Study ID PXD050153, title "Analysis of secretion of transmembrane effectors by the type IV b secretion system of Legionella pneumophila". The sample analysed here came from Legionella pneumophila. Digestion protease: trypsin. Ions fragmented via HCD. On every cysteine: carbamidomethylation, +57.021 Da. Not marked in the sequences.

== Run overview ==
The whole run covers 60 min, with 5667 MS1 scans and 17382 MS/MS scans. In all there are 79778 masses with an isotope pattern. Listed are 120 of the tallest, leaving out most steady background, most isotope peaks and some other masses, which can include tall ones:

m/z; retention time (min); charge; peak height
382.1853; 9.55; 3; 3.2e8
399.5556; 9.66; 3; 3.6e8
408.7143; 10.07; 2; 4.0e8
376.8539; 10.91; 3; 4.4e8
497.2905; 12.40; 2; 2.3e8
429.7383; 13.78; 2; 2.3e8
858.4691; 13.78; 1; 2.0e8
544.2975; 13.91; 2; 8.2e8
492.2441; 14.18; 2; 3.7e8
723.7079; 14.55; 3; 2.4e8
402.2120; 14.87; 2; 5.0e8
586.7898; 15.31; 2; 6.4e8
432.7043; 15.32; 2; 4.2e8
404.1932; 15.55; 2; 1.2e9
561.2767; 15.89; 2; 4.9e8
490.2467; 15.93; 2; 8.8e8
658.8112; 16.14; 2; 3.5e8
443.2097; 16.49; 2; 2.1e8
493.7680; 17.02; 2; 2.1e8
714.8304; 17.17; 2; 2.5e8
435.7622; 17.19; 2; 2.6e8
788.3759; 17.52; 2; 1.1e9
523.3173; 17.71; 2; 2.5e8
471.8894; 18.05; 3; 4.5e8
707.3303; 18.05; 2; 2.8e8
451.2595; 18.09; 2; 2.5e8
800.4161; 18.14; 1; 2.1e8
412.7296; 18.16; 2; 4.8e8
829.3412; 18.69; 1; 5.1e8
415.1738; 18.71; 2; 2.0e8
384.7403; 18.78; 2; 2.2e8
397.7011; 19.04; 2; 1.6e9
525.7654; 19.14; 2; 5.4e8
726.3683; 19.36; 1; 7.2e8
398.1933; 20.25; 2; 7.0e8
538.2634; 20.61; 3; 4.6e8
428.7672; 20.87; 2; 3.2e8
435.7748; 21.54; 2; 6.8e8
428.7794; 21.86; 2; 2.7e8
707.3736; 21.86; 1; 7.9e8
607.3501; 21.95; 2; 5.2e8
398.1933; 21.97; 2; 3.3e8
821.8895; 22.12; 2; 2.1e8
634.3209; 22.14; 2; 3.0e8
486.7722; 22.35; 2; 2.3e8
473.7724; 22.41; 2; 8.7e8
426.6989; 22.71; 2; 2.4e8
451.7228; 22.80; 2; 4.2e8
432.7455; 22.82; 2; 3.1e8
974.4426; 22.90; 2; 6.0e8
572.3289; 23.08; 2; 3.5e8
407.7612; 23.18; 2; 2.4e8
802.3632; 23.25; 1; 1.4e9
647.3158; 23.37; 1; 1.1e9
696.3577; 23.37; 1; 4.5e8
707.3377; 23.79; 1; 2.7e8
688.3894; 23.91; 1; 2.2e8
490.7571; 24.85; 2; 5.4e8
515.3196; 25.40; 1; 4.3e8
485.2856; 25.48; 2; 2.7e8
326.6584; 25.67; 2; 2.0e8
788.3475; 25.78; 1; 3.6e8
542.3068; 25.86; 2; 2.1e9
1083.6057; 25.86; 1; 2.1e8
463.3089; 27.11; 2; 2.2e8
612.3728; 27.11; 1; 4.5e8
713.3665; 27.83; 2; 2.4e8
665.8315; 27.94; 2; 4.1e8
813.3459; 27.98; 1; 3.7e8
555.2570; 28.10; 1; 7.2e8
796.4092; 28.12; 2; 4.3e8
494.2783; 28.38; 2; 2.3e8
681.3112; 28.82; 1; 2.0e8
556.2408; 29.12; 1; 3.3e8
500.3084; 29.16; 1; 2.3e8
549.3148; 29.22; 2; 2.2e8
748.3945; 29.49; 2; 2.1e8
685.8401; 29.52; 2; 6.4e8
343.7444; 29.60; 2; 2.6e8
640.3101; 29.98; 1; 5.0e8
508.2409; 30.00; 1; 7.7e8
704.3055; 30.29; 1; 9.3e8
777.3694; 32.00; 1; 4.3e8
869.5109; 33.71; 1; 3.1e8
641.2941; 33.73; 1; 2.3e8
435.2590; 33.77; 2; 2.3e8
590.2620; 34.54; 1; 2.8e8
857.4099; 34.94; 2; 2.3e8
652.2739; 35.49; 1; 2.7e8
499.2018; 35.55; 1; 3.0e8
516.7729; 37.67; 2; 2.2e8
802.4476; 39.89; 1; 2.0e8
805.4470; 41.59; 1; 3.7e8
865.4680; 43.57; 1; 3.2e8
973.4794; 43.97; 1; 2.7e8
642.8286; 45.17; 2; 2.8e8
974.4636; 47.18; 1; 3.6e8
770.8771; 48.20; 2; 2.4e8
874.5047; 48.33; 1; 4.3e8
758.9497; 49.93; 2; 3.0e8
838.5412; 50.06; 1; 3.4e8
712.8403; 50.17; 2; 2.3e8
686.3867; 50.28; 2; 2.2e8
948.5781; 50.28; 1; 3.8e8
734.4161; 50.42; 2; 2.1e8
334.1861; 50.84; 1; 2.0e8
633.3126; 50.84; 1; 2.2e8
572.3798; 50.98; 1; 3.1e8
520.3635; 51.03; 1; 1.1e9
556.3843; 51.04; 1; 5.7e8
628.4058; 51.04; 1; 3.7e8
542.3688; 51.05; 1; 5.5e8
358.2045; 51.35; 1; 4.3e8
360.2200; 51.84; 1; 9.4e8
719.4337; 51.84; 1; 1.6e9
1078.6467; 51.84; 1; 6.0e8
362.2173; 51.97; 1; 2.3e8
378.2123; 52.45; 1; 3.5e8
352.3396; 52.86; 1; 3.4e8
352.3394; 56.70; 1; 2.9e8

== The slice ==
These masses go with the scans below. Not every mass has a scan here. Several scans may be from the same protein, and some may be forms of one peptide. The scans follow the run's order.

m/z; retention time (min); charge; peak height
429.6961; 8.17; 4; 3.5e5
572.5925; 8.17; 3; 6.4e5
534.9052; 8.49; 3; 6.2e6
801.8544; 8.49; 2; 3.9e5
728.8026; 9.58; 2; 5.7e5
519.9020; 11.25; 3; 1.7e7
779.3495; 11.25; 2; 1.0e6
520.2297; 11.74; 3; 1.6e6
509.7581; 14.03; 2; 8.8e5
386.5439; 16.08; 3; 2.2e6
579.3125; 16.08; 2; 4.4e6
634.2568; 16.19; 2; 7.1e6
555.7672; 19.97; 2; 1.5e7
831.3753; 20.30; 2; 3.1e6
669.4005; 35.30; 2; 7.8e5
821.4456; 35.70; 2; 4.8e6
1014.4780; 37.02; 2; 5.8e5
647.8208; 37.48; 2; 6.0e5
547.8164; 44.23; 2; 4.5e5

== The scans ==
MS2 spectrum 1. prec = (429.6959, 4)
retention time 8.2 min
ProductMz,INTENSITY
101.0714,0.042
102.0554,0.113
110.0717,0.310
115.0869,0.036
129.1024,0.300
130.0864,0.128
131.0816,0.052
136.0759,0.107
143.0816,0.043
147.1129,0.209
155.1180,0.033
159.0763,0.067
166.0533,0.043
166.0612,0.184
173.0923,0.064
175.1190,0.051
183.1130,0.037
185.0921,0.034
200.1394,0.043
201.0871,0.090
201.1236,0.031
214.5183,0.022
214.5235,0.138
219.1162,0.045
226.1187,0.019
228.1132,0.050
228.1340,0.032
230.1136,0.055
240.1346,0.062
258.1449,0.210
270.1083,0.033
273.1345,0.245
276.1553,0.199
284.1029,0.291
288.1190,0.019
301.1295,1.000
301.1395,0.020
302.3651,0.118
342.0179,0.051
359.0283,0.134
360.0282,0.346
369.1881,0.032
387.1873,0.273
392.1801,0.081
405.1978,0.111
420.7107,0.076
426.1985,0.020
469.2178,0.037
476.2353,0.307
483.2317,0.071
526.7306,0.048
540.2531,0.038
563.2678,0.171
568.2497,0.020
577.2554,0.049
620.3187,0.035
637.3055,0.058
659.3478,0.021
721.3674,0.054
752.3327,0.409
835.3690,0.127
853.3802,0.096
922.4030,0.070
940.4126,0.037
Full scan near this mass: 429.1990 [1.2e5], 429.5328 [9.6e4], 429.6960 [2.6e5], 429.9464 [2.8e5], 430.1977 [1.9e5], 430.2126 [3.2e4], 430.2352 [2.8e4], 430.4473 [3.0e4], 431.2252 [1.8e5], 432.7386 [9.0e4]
Identified fragments:
* 147.1129 = y1
* 276.1553 = y2
* 405.1978 = y3
* 476.2353 = y4
* 563.2678 = y5
* 301.1295 = b2
* 392.1801 = b6(2+)
* 469.2178 = b8(2+)
* 526.7306 = b9(2+)
* 577.2554 = b10(2+)
* 129.1024 = y1-H2O
* 130.0864 = y1-NH3
* 258.1449 = y2-H2O
* 387.1873 = y3-H2O
* 568.2497 = b10-H2O(2+)
* 273.1345 = a2
* 131.0816 = int(SA-CO)
* 159.0763 = int(SA)
* 173.0923 = int(AE-CO)
* 201.0871 = int(AE)
* 270.1083 = int(PGD)
* 288.1190 = int(SAE)
* 369.1881 = int(PDR)
* 483.2317 = int(PDRN)
* 637.3055 = int(PDRNPG)
* 102.0554 = imm(E)
* 110.0717 = imm(H)
* 136.0759 = imm(Y)
ID: YHPDRNPGDTSAEEK
Certainty: very strong, 99%
Also possible: n/a
Source protein: Chaperone protein DnaJ (dnaJ, P50025)

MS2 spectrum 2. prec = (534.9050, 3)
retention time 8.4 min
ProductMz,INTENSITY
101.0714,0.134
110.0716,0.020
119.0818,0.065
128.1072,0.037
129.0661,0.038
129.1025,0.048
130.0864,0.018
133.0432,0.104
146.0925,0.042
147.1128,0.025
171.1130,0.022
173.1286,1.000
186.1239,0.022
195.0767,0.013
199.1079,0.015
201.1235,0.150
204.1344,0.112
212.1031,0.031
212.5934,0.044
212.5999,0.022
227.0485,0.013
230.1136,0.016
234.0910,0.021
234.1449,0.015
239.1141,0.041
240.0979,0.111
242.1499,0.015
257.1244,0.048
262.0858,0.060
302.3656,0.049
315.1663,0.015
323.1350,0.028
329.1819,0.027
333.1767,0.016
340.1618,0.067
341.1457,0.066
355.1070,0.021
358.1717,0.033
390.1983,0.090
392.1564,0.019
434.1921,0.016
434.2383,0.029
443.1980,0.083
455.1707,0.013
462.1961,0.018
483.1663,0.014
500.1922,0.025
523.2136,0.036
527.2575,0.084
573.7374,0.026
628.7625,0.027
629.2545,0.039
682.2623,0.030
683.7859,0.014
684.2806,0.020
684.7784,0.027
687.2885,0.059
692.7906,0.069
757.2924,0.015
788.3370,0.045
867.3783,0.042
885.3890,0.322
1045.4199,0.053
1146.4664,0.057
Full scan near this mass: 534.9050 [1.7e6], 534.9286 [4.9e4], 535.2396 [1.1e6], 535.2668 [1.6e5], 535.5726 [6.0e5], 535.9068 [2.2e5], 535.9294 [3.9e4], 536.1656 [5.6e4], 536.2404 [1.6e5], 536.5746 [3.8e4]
Identified fragments:
* 147.1128 = y1
* 204.1344 = y2
* 333.1767 = y3
* 390.1983 = y4
* 527.2575 = y5
* 687.2885 = y6
* 788.3370 = y7
* 885.3890 = y8
* 443.1980 = y8(2+)
* 1045.4199 = y9
* 523.2136 = y9(2+)
* 1146.4664 = y10
* 573.7374 = y10(2+)
* 201.1235 = b2
* 329.1819 = b3
* 129.1025 = y1-H2O
* 130.0864 = y1-NH3
* 186.1239 = y2-H2O
* 315.1663 = y3-H2O
* 867.3783 = y8-H2O
* 434.1921 = y8-H2O(2+)
* 628.7625 = y11-H2O(2+)
* 629.2545 = y11-NH3(2+)
* 692.7906 = y12-H2O(2+)
* 173.1286 = a2
* 171.1130 = int(PT-CO)
* 199.1079 = int(PT)
* 212.1031 = int(QT-H2O)
* 230.1136 = int(QT)
* 234.0910 = int(TC-CO)
* 242.1499 = int(IQ)
* 257.1244 = int(QQ)
* 262.0858 = int(TC)
* 340.1618 = int(QQT-H2O)
* 358.1717 = int(QQT)
* 682.2623 = int(PTCHGE)
* 101.0714 = imm(Q)
* 110.0716 = imm(H)
* 133.0432 = imm(C(cam))
ID: SIQQTCPTCHGEGK
Certainty: very strong, 99%
Also possible: n/a
Source protein: Chaperone protein DnaJ (dnaJ, P50025)

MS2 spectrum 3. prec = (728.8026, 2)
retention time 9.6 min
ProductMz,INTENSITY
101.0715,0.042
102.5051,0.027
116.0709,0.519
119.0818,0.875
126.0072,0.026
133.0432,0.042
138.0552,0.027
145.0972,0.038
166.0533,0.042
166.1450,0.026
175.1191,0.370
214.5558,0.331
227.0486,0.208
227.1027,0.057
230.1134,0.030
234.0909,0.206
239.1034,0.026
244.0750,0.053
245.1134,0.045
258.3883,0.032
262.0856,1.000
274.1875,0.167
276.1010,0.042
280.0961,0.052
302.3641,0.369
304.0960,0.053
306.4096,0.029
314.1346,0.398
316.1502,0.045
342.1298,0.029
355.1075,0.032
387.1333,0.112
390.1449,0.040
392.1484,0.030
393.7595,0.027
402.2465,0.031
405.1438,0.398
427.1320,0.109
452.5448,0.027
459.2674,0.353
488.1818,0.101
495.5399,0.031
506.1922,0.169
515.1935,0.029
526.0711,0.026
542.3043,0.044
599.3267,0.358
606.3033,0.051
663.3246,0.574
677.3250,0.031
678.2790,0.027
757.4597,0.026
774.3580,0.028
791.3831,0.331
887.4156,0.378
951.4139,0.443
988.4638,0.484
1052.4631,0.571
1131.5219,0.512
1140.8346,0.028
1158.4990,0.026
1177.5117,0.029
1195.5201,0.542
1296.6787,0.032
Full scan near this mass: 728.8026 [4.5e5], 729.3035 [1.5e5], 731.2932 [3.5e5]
Identified fragments:
* 175.1191 = y1
* 274.1875 = y2
* 402.2465 = y3
* 459.2674 = y4
* 606.3033 = y5
* 663.3246 = y6
* 791.3831 = y7
* 951.4139 = y8
* 1052.4631 = y9
* 1195.5201 = y10
* 678.2790 = y11(2+)
* 262.0856 = b2
* 405.1438 = b3
* 506.1922 = b4
* 542.3043 = y5-CH4SO
* 599.3267 = y6-CH4SO
* 774.3580 = y7-NH3
* 887.4156 = y8-CH4SO
* 988.4638 = y9-CH4SO
* 1131.5219 = y10-CH4SO
* 1177.5117 = y10-H2O
* 244.0750 = b2-H2O
* 387.1333 = b3-H2O
* 488.1818 = b4-H2O
* 234.0909 = a2
* 227.1027 = int(E[Methyl]T-H2O)
* 245.1134 = int(E[Methyl]T)
* 276.1010 = int(CE[Methyl]-CO)
* 304.0960 = int(CE[Methyl])
* 390.1449 = int(TCQ)
* 101.0715 = imm(Q)
* 133.0432 = imm(C(cam))
ID: TCE[Methyl]TCQGM[Oxidation]GQVR
Certainty: strong, 90%
Also possible: n/a
Source protein: Chaperone protein DnaJ (dnaJ, P50025)

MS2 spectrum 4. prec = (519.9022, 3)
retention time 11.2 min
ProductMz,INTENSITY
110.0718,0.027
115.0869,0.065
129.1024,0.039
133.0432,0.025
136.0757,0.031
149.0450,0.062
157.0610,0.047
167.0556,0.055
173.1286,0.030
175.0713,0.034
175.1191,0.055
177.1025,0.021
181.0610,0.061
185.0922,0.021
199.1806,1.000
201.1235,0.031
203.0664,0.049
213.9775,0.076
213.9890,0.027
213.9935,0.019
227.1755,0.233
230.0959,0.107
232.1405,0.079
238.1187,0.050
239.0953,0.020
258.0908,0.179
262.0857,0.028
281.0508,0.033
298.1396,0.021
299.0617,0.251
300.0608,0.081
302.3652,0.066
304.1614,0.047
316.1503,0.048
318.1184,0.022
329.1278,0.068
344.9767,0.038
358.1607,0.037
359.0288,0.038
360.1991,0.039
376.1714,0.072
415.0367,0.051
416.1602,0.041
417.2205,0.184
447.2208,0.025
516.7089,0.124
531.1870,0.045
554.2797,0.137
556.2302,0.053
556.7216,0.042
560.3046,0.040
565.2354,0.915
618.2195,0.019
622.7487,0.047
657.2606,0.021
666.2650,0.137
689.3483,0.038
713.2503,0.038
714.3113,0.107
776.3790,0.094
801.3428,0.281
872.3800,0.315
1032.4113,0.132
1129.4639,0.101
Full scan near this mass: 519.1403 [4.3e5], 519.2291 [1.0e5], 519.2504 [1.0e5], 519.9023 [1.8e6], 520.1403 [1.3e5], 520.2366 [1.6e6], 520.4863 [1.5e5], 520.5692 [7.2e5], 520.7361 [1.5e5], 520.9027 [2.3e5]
Identified fragments:
* 175.1191 = y1
* 232.1405 = y2
* 360.1991 = y3
* 417.2205 = y4
* 554.2797 = y5
* 714.3113 = y6
* 801.3428 = y7
* 872.3800 = y8
* 1032.4113 = y9
* 516.7089 = y9(2+)
* 1129.4639 = y10
* 565.2354 = y10(2+)
* 622.7487 = y11(2+)
* 666.2650 = y12(2+)
* 227.1755 = b2
* 556.2302 = y10-H2O(2+)
* 556.7216 = y10-NH3(2+)
* 657.2606 = y12-H2O(2+)
* 199.1806 = a2
* 173.1286 = int(IS-CO)
* 175.0713 = int(SD-CO)
* 201.1235 = int(IS)
* 203.0664 = int(SD)
* 230.0959 = int(PC-CO)
* 258.0908 = int(PC)
* 298.1396 = int(ISD-H2O)
* 316.1503 = int(ISD)
* 329.1278 = int(PCA)
* 416.1602 = int(PCAS)
* 713.2503 = int(PCASCH)
* 110.0718 = imm(H)
* 133.0432 = imm(C(cam))
ID: IISDPCASCHGQGR
Certainty: very strong, 99%
Also possible: n/a
Source protein: Chaperone protein DnaJ (dnaJ, P50025)

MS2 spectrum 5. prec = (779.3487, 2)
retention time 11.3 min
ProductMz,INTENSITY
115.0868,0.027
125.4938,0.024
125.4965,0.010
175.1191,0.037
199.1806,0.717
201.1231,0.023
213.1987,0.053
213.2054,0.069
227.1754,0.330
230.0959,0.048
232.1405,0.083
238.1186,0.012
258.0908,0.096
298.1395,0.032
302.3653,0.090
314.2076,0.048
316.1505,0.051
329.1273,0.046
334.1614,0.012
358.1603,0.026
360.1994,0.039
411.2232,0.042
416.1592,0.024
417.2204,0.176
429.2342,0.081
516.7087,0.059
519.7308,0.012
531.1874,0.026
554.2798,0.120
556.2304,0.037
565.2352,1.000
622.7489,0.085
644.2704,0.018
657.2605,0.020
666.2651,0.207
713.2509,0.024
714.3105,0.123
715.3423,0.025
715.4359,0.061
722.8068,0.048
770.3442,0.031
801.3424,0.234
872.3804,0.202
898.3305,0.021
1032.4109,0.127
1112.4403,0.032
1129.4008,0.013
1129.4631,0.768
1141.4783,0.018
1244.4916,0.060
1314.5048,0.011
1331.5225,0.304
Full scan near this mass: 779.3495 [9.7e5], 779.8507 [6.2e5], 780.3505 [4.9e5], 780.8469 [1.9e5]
The same neutral mass as scan 4, at another charge and at about the same time. Shared peaks include that scan's y7, y8, y9, y9(2+), y10, y10(2+), y11(2+) and y12(2+).
Identified fragments:
* 175.1191 = y1
* 232.1405 = y2
* 360.1994 = y3
* 417.2204 = y4
* 554.2798 = y5
* 714.3105 = y6
* 801.3424 = y7
* 872.3804 = y8
* 1032.4109 = y9
* 516.7087 = y9(2+)
* 1129.4631 = y10
* 565.2352 = y10(2+)
* 1244.4916 = y11
* 622.7489 = y11(2+)
* 1331.5225 = y12
* 666.2651 = y12(2+)
* 722.8068 = y13(2+)
* 227.1754 = b2
* 314.2076 = b3
* 429.2342 = b4
* 1141.4783 = b10
* 1112.4403 = y10-NH3
* 556.2304 = y10-H2O(2+)
* 1314.5048 = y12-NH3
* 657.2605 = y12-H2O(2+)
* 411.2232 = b4-H2O
* 199.1806 = a2
* 770.3442 = parent-H2O(2+)
* 201.1231 = int(IS)
* 230.0959 = int(PC-CO)
* 258.0908 = int(PC)
* 298.1395 = int(ISD-H2O)
* 316.1505 = int(ISD)
* 329.1273 = int(PCA)
* 416.1592 = int(PCAS)
* 713.2509 = int(PCASCH)
ID: IISDPCASCHGQGR
Certainty: very strong, 99%
Also possible: n/a
Source protein: Chaperone protein DnaJ (dnaJ, P50025)

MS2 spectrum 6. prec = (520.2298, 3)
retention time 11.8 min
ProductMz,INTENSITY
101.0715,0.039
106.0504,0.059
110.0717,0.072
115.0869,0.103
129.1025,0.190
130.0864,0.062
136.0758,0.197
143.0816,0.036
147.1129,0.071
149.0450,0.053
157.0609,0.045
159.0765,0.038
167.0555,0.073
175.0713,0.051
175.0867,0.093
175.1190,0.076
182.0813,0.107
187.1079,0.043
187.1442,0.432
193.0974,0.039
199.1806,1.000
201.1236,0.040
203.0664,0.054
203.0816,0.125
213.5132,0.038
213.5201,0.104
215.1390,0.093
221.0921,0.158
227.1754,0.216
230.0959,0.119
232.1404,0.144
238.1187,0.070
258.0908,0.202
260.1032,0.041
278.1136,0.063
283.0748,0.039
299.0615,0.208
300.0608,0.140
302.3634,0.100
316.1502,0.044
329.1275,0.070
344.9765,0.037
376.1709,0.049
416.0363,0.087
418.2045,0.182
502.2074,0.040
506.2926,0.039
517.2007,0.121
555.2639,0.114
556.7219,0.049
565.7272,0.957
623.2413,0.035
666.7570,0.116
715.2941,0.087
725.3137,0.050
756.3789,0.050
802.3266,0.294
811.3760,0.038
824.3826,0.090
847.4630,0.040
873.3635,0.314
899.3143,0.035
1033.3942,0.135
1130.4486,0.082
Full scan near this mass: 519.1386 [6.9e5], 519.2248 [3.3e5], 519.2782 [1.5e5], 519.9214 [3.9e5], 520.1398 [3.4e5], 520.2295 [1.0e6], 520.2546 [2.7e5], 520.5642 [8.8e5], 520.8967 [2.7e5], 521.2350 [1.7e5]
Relative to scan 4, this peptide measures about 0.98 Da heavier. Shared peaks include that scan's b2, y1 and y2. Shifted by that mass: scan 4's y4 to 418.2045, y5 to 555.2639, y6 to 715.2941, y7 to 802.3266, y8 to 873.3635.
Identified fragments:
* 175.1190 = y1
* 232.1404 = y2
* 418.2045 = y4
* 555.2639 = y5
* 715.2941 = y6
* 802.3266 = y7
* 873.3635 = y8
* 1033.3942 = y9
* 517.2007 = y9(2+)
* 1130.4486 = y10
* 565.7272 = y10(2+)
* 623.2413 = y11(2+)
* 666.7570 = y12(2+)
* 227.1754 = b2
* 556.7219 = y10-H2O(2+)
* 199.1806 = a2
* 159.0765 = int(AS)
* 175.0713 = int(SD-CO)
* 201.1236 = int(IS)
* 203.0664 = int(SD)
* 230.0959 = int(PC-CO)
* 258.0908 = int(PC)
* 316.1502 = int(ISD)
* 329.1275 = int(PCA)
* 110.0717 = imm(H)
ID: IISDPCASCHGQ[Deamidated]GR
Certainty: very strong, 98%
Also possible: n/a
Source protein: Chaperone protein DnaJ (dnaJ, P50025)

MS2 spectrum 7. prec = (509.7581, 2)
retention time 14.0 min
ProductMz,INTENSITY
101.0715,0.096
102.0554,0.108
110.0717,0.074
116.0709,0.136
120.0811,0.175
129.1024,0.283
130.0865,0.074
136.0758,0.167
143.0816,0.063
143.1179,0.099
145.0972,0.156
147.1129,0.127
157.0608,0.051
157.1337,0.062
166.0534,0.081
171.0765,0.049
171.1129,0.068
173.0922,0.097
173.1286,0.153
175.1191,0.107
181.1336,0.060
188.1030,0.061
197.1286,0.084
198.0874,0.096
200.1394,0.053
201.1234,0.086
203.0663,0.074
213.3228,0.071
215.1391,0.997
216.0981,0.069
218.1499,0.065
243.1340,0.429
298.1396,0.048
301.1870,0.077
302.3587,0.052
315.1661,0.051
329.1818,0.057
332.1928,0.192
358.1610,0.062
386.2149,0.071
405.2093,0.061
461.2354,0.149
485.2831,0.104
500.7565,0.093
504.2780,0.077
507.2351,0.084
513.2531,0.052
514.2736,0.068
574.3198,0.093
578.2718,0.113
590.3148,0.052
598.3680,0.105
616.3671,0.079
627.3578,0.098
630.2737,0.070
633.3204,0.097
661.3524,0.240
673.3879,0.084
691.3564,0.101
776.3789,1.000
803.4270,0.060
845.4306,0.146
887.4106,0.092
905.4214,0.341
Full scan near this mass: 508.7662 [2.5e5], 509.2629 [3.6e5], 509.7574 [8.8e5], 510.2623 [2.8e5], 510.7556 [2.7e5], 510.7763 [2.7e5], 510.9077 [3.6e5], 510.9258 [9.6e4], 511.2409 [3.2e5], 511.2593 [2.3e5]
Identified fragments:
* 147.1129 = y1
* 218.1499 = y2
* 332.1928 = y3
* 461.2354 = y4
* 574.3198 = y5
* 661.3524 = y6
* 776.3789 = y7
* 905.4214 = y8
* 243.1340 = b2
* 358.1610 = b3
* 129.1024 = y1-H2O
* 130.0865 = y1-NH3
* 200.1394 = y2-H2O
* 201.1234 = y2-NH3
* 315.1661 = y3-NH3
* 887.4106 = y8-H2O
* 215.1391 = a2
* 500.7565 = parent-H2O(2+)
* 203.0663 = int(DS)
* 102.0554 = imm(E)
ID: LQ[Deamidated]DSLENAK
Certainty: very strong, 99%
Also possible: n/a
Source protein: Chaperone protein DnaJ (dnaJ, P50025)

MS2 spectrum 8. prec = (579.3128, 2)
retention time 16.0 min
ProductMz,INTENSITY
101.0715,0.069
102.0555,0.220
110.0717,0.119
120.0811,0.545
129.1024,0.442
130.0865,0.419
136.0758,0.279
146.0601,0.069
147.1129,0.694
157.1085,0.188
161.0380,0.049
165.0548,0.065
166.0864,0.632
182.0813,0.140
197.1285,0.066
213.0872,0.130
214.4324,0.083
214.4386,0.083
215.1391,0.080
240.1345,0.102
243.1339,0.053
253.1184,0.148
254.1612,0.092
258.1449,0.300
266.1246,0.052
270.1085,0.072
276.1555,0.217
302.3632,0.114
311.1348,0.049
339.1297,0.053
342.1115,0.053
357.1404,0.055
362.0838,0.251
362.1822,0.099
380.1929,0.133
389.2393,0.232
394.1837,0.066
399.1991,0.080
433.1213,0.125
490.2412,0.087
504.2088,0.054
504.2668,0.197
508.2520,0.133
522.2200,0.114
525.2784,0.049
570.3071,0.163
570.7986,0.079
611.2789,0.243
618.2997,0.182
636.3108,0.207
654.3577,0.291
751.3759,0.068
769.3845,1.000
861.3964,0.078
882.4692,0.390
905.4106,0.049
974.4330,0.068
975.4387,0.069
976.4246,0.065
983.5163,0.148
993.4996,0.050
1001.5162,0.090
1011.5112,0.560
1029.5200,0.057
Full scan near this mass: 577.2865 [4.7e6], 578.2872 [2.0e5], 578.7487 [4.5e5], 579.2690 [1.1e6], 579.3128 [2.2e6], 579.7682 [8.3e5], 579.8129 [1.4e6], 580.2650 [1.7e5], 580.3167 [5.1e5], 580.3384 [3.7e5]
Identified fragments:
* 147.1129 = y1
* 276.1555 = y2
* 389.2393 = y3
* 504.2668 = y4
* 1001.5162 = y9
* 254.1612 = b2
* 654.3577 = b6
* 769.3845 = b7
* 882.4692 = b8
* 1011.5112 = b9
* 129.1024 = y1-H2O
* 130.0865 = y1-NH3
* 258.1449 = y2-H2O
* 751.3759 = b7-H2O
* 993.4996 = b9-H2O
* 983.5163 = a9
* 570.3071 = parent-H2O(2+)
* 570.7986 = parent-NH3(2+)
* 197.1285 = int(PV)
* 215.1391 = int(LE-CO)
* 243.1339 = int(LE)
* 102.0555 = imm(E)
ID: RPVSVDDLEK
Certainty: very strong, 99%
Also possible: n/a
Source protein: Transcriptional repressor NrdR (nrdR, Q5ZXK5)

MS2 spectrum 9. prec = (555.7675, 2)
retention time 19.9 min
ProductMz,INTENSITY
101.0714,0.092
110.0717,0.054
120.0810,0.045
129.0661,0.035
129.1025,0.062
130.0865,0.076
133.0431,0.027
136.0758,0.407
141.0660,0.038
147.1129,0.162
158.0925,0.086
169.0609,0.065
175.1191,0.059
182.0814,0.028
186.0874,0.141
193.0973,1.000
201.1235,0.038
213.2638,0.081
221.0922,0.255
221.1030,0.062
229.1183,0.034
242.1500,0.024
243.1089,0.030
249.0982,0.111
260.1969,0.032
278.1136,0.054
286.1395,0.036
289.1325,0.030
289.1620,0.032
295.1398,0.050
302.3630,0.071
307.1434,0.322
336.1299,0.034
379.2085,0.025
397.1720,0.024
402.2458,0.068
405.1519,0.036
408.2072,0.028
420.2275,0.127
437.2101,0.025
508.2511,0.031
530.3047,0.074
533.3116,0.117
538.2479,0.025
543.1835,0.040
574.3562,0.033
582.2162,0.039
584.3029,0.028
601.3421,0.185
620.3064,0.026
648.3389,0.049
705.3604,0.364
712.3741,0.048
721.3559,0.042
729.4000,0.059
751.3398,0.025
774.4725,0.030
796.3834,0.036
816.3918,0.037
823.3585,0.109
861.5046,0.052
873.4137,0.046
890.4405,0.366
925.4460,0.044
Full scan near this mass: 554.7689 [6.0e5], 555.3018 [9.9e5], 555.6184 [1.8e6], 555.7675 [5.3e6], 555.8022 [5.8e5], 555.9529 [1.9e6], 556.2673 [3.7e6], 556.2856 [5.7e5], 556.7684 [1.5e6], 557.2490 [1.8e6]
Identified fragments:
* 147.1129 = y1
* 307.1434 = y2
* 420.2275 = y3
* 533.3116 = y4
* 648.3389 = y5
* 705.3604 = y6
* 890.4405 = y8
* 221.0922 = b2
* 278.1136 = b3
* 129.1025 = y1-H2O
* 130.0865 = y1-NH3
* 289.1325 = y2-H2O
* 816.3918 = y7-NH3
* 408.2072 = y7-H2O(2+)
* 873.4137 = y8-NH3
* 437.2101 = y8-NH3(2+)
* 193.0973 = a2
* 158.0925 = int(GQ-CO)
* 186.0874 = int(GQ)
* 201.1235 = int(DL-CO)
* 229.1183 = int(DL)
* 243.1089 = int(GQG)
* 286.1395 = int(GDL)
* 101.0714 = imm(Q)
* 133.0431 = imm(C(cam))
* 136.0758 = imm(Y)
ID: GYGQGDLLCK
Certainty: very strong, 99%
Also possible: n/a
Source protein: Chaperone protein DnaJ (dnaJ, P50025)

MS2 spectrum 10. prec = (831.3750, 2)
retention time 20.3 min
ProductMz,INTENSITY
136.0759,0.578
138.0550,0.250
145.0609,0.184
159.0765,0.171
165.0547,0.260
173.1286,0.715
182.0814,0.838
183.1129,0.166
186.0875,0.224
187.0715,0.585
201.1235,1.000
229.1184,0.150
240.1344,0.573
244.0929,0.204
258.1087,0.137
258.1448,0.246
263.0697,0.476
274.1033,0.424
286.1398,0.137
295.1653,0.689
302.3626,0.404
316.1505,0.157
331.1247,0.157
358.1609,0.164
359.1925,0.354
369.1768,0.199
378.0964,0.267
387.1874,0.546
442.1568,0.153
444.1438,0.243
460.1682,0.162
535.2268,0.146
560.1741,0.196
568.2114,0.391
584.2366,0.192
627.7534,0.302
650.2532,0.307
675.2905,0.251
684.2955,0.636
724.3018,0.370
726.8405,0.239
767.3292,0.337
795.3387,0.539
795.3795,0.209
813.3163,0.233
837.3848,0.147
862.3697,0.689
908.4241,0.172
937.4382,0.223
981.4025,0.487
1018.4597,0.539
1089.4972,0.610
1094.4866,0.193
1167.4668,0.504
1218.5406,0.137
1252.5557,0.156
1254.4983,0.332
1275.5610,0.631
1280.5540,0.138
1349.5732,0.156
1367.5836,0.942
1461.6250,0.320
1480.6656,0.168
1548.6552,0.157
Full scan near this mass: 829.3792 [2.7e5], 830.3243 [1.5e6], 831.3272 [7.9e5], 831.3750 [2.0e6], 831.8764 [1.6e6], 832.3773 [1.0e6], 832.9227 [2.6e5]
Identified fragments:
* 182.0814 = y1
* 295.1653 = y2
* 862.3697 = y9
* 1018.4597 = y11
* 1089.4972 = y12
* 1218.5406 = y13
* 1275.5610 = y14
* 1461.6250 = y16
* 1548.6552 = y17
* 201.1235 = b2
* 258.1448 = b3
* 387.1874 = b4
* 937.4382 = b10
* 1252.5557 = b15
* 1367.5836 = b16
* 684.2955 = b16(2+)
* 1480.6656 = b17
* 183.1129 = b2-H2O
* 240.1344 = b3-H2O
* 369.1768 = b4-H2O
* 1349.5732 = b16-H2O
* 675.2905 = b16-H2O(2+)
* 173.1286 = a2
* 359.1925 = a4
* 145.0609 = int(SG)
* 159.0765 = int(GE-CO)
* 187.0715 = int(GE)
* 229.1184 = int(DL)
* 244.0929 = int(GEG)
* 258.1087 = int(GEA)
* 274.1033 = int(SGE)
* 286.1398 = int(GDL)
* 331.1247 = int(SGEG)
* 136.0759 = imm(Y)
ID: LSGEGEAGVHGGGSGDLY
Certainty: very strong, 99%
Also possible: n/a
Source protein: Chaperone protein DnaJ (dnaJ, P50025)

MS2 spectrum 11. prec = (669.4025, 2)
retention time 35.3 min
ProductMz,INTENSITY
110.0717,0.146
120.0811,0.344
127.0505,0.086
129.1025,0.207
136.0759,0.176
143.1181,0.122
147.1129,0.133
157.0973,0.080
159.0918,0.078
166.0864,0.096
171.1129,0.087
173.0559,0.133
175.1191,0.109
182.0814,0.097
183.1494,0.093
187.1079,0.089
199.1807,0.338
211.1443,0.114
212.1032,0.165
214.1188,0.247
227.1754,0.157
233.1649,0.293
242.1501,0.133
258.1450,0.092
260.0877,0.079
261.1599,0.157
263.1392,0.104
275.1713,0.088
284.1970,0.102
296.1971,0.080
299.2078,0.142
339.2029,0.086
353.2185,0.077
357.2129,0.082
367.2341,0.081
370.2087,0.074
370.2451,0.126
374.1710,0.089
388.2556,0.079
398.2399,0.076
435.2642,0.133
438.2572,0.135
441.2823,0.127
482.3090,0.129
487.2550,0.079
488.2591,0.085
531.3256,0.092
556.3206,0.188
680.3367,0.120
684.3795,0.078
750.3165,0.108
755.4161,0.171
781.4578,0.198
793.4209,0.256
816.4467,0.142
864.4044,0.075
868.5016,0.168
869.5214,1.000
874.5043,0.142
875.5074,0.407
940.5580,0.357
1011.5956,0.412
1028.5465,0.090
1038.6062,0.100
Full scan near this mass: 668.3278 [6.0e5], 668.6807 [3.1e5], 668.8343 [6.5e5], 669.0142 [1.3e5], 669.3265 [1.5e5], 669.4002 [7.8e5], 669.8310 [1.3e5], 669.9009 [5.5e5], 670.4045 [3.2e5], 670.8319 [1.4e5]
Identified fragments:
* 175.1191 = y1
* 531.3256 = y5
* 869.5214 = y8
* 435.2642 = y8(2+)
* 940.5580 = y9
* 1011.5956 = y10
* 157.0973 = b2
* 214.1188 = b3
* 398.2399 = b5
* 129.1025 = a2
* 370.2451 = a5
* 242.1501 = int(GLA)
* 339.2029 = int(PQI)
* 353.2185 = int(LAAP)
* 357.2129 = int(IGVS)
ID: GVGLAAPQIGVSLR
Certainty: strong, 90%
Also possible: n/a
Source protein: Peptide deformylase (def_4, A0A128NM93)

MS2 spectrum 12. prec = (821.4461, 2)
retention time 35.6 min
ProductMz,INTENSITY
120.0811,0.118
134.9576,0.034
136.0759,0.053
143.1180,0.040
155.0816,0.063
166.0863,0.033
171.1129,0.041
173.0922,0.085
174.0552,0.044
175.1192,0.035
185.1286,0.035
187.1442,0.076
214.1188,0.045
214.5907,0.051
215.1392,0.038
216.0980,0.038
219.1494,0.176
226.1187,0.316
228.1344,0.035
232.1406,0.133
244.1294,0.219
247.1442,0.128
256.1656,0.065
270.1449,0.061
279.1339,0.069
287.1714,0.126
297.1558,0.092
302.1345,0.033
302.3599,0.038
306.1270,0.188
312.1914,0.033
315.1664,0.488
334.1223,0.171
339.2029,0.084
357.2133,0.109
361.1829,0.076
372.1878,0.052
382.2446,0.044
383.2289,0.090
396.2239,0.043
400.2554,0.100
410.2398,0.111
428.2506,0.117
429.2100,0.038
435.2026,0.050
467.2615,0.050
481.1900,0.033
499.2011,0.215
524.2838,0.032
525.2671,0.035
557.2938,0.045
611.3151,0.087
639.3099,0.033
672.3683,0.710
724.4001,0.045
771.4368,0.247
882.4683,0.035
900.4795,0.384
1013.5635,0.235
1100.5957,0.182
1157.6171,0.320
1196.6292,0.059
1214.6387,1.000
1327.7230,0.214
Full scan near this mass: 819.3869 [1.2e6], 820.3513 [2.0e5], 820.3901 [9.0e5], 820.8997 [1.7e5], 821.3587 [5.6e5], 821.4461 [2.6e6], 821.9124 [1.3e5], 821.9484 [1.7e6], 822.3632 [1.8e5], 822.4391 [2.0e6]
Identified fragments:
* 175.1192 = y1
* 232.1406 = y2
* 361.1829 = y3
* 672.3683 = y6
* 771.4368 = y7
* 900.4795 = y8
* 1013.5635 = y9
* 1100.5957 = y10
* 1157.6171 = y11
* 1214.6387 = y12
* 1327.7230 = y13
* 173.0922 = b2
* 244.1294 = b3
* 315.1664 = b4
* 428.2506 = b5
* 882.4683 = y8-H2O
* 1196.6292 = y12-H2O
* 155.0816 = b2-H2O
* 226.1187 = b3-H2O
* 297.1558 = b4-H2O
* 410.2398 = b5-H2O
* 467.2615 = b6-H2O
* 524.2838 = b7-H2O
* 611.3151 = b8-H2O
* 724.4001 = b9-H2O
* 287.1714 = a4
* 400.2554 = a5
* 143.1180 = int(LG-CO)
* 171.1129 = int(LG)
* 185.1286 = int(AL)
* 187.1442 = int(TL-CO)
* 215.1392 = int(TL)
* 228.1344 = int(LGG)
* 256.1656 = int(AAL)
* 312.1914 = int(PTL)
* 357.2133 = int(TAAL)
ID: ATAALGGSIEVPTLEGR
Certainty: very strong, 99%
Also possible: n/a
Source protein: Chaperone protein DnaJ (dnaJ, P50025)

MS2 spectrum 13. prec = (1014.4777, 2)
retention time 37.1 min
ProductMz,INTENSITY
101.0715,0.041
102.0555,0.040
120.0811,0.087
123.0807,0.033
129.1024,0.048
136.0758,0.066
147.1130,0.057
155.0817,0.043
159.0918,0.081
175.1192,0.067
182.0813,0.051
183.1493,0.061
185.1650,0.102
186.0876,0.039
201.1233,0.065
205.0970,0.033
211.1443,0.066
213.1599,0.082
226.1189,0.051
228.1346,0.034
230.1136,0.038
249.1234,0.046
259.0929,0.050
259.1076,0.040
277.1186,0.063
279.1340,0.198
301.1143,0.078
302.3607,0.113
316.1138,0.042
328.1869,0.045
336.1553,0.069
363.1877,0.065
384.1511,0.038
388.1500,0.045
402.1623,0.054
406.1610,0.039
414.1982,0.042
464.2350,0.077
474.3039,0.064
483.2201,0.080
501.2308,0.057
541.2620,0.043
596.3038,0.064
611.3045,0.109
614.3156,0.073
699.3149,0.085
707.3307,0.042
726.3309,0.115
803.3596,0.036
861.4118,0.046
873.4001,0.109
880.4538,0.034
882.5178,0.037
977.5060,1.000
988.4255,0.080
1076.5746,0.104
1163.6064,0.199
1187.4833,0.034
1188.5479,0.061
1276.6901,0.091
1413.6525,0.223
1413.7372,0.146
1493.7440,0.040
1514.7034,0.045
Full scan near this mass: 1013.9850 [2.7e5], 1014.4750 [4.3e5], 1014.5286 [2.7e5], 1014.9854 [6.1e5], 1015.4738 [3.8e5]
Identified fragments:
* 175.1192 = y1
* 474.3039 = y4
* 880.4538 = y8
* 977.5060 = y9
* 1076.5746 = y10
* 1163.6064 = y11
* 1276.6901 = y12
* 1493.7440 = y14
* 277.1186 = b2
* 406.1610 = b3
* 259.1076 = b2-H2O
* 388.1500 = b3-H2O
* 102.0555 = a1
* 249.1234 = a2
* 226.1189 = int(PGA)
* 316.1138 = int(EEG)
* 120.0811 = imm(F)
* 136.0758 = imm(Y)
ID: EFEEGCLSVPGAYDTVVR
Certainty: very strong, 99%
Also possible: n/a
Source protein: Peptide deformylase (def_4, A0A128NM93)

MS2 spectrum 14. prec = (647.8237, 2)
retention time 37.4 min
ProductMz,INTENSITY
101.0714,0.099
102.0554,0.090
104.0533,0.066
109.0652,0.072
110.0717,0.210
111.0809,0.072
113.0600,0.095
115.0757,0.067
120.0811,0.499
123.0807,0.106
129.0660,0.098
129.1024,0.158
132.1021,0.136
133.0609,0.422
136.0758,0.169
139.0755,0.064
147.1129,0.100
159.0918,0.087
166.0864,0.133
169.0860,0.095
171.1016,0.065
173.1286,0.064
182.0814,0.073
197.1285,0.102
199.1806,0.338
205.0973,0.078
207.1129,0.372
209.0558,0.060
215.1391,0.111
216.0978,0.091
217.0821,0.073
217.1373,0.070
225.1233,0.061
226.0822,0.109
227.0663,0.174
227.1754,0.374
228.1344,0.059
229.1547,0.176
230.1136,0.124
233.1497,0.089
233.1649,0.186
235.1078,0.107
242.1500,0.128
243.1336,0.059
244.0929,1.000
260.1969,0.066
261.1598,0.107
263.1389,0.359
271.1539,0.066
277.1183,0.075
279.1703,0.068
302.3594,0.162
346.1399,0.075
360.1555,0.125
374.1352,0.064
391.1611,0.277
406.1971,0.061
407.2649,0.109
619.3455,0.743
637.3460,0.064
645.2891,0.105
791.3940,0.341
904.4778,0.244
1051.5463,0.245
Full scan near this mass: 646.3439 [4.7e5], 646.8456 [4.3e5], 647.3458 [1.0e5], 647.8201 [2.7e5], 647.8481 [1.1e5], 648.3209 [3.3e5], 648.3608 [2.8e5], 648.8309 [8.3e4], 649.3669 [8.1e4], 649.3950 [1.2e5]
Identified fragments:
* 147.1129 = y1
* 260.1969 = y2
* 407.2649 = y3
* 619.3455 = y5
* 791.3940 = y7
* 904.4778 = y8
* 1051.5463 = y9
* 244.0929 = b2
* 391.1611 = b3
* 129.1024 = y1-H2O
* 226.0822 = b2-H2O
* 227.0663 = b2-NH3
* 374.1352 = b3-NH3
* 216.0978 = a2
* 360.1555 = int(PDF)
* 101.0714 = imm(Q)
* 120.0811 = imm(F)
ID: DQFLGDPDFIK
Certainty: very strong, 99%
Also possible: n/a
Source protein: Glutathione hydrolase proenzyme (ggt, A0A2S6F626)

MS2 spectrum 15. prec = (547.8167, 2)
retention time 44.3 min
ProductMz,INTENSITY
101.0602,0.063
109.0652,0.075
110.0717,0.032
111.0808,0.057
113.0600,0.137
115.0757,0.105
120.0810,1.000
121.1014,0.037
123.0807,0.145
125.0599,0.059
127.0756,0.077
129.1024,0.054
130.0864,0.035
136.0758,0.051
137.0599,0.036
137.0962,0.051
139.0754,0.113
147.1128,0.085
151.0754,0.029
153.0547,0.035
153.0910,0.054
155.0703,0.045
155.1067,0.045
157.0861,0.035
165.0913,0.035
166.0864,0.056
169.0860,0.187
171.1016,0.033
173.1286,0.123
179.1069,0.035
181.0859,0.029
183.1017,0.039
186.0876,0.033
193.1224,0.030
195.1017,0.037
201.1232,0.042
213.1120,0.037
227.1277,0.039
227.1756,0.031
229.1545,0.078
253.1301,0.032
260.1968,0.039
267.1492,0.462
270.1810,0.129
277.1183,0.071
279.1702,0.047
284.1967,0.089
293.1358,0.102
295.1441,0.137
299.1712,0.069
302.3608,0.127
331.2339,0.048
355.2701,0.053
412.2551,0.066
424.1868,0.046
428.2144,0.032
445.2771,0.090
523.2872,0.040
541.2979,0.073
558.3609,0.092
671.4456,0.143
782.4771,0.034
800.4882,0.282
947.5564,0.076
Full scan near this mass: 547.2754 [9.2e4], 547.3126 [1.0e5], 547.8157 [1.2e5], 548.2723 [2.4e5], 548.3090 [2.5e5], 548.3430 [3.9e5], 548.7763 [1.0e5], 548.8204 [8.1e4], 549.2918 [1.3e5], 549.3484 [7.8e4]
Identified fragments: no ion series assigned
ID: none found

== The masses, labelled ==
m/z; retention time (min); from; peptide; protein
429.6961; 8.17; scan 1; YHPDRNPGDTSAEEK; dnaJ
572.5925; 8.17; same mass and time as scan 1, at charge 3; YHPDRNPGDTSAEEK; dnaJ
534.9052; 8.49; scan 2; SIQQTCPTCHGEGK; dnaJ
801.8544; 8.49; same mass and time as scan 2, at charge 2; SIQQTCPTCHGEGK; dnaJ
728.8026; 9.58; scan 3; TCE[Methyl]TCQGM[Oxidation]GQVR; dnaJ
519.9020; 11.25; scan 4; IISDPCASCHGQGR; dnaJ
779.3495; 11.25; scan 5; IISDPCASCHGQGR; dnaJ
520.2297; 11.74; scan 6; IISDPCASCHGQ[Deamidated]GR; dnaJ
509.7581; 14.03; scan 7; LQ[Deamidated]DSLENAK; dnaJ
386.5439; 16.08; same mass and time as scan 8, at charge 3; RPVSVDDLEK; nrdR
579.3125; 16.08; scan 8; RPVSVDDLEK; nrdR
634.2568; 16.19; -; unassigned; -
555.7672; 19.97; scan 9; GYGQGDLLCK; dnaJ
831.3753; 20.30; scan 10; LSGEGEAGVHGGGSGDLY; dnaJ
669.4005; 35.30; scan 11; GVGLAAPQIGVSLR; Peptide deformylase (A0A128NM93)
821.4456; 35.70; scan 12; ATAALGGSIEVPTLEGR; dnaJ
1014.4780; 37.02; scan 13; EFEEGCLSVPGAYDTVVR; Peptide deformylase (A0A128NM93)
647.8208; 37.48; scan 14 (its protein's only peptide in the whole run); DQFLGDPDFIK; ggt (rests on one peptide)
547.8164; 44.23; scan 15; unassigned; -

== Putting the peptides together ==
- Scans 1, 2, 3, 4, 5, 6, 7, 9, 10 and 12: 8 peptides of Chaperone protein DnaJ (dnaJ, P50025). These scans cover residues 32-46, 164-175, 182-209, 232-249, 276-292, 319-328 and 348-356 of its 379 residues.
- Scans 11 and 13: 2 peptides of Peptide deformylase (def_4, A0A128NM93). These scans cover residues 44-57 and 86-103 of its 170 residues.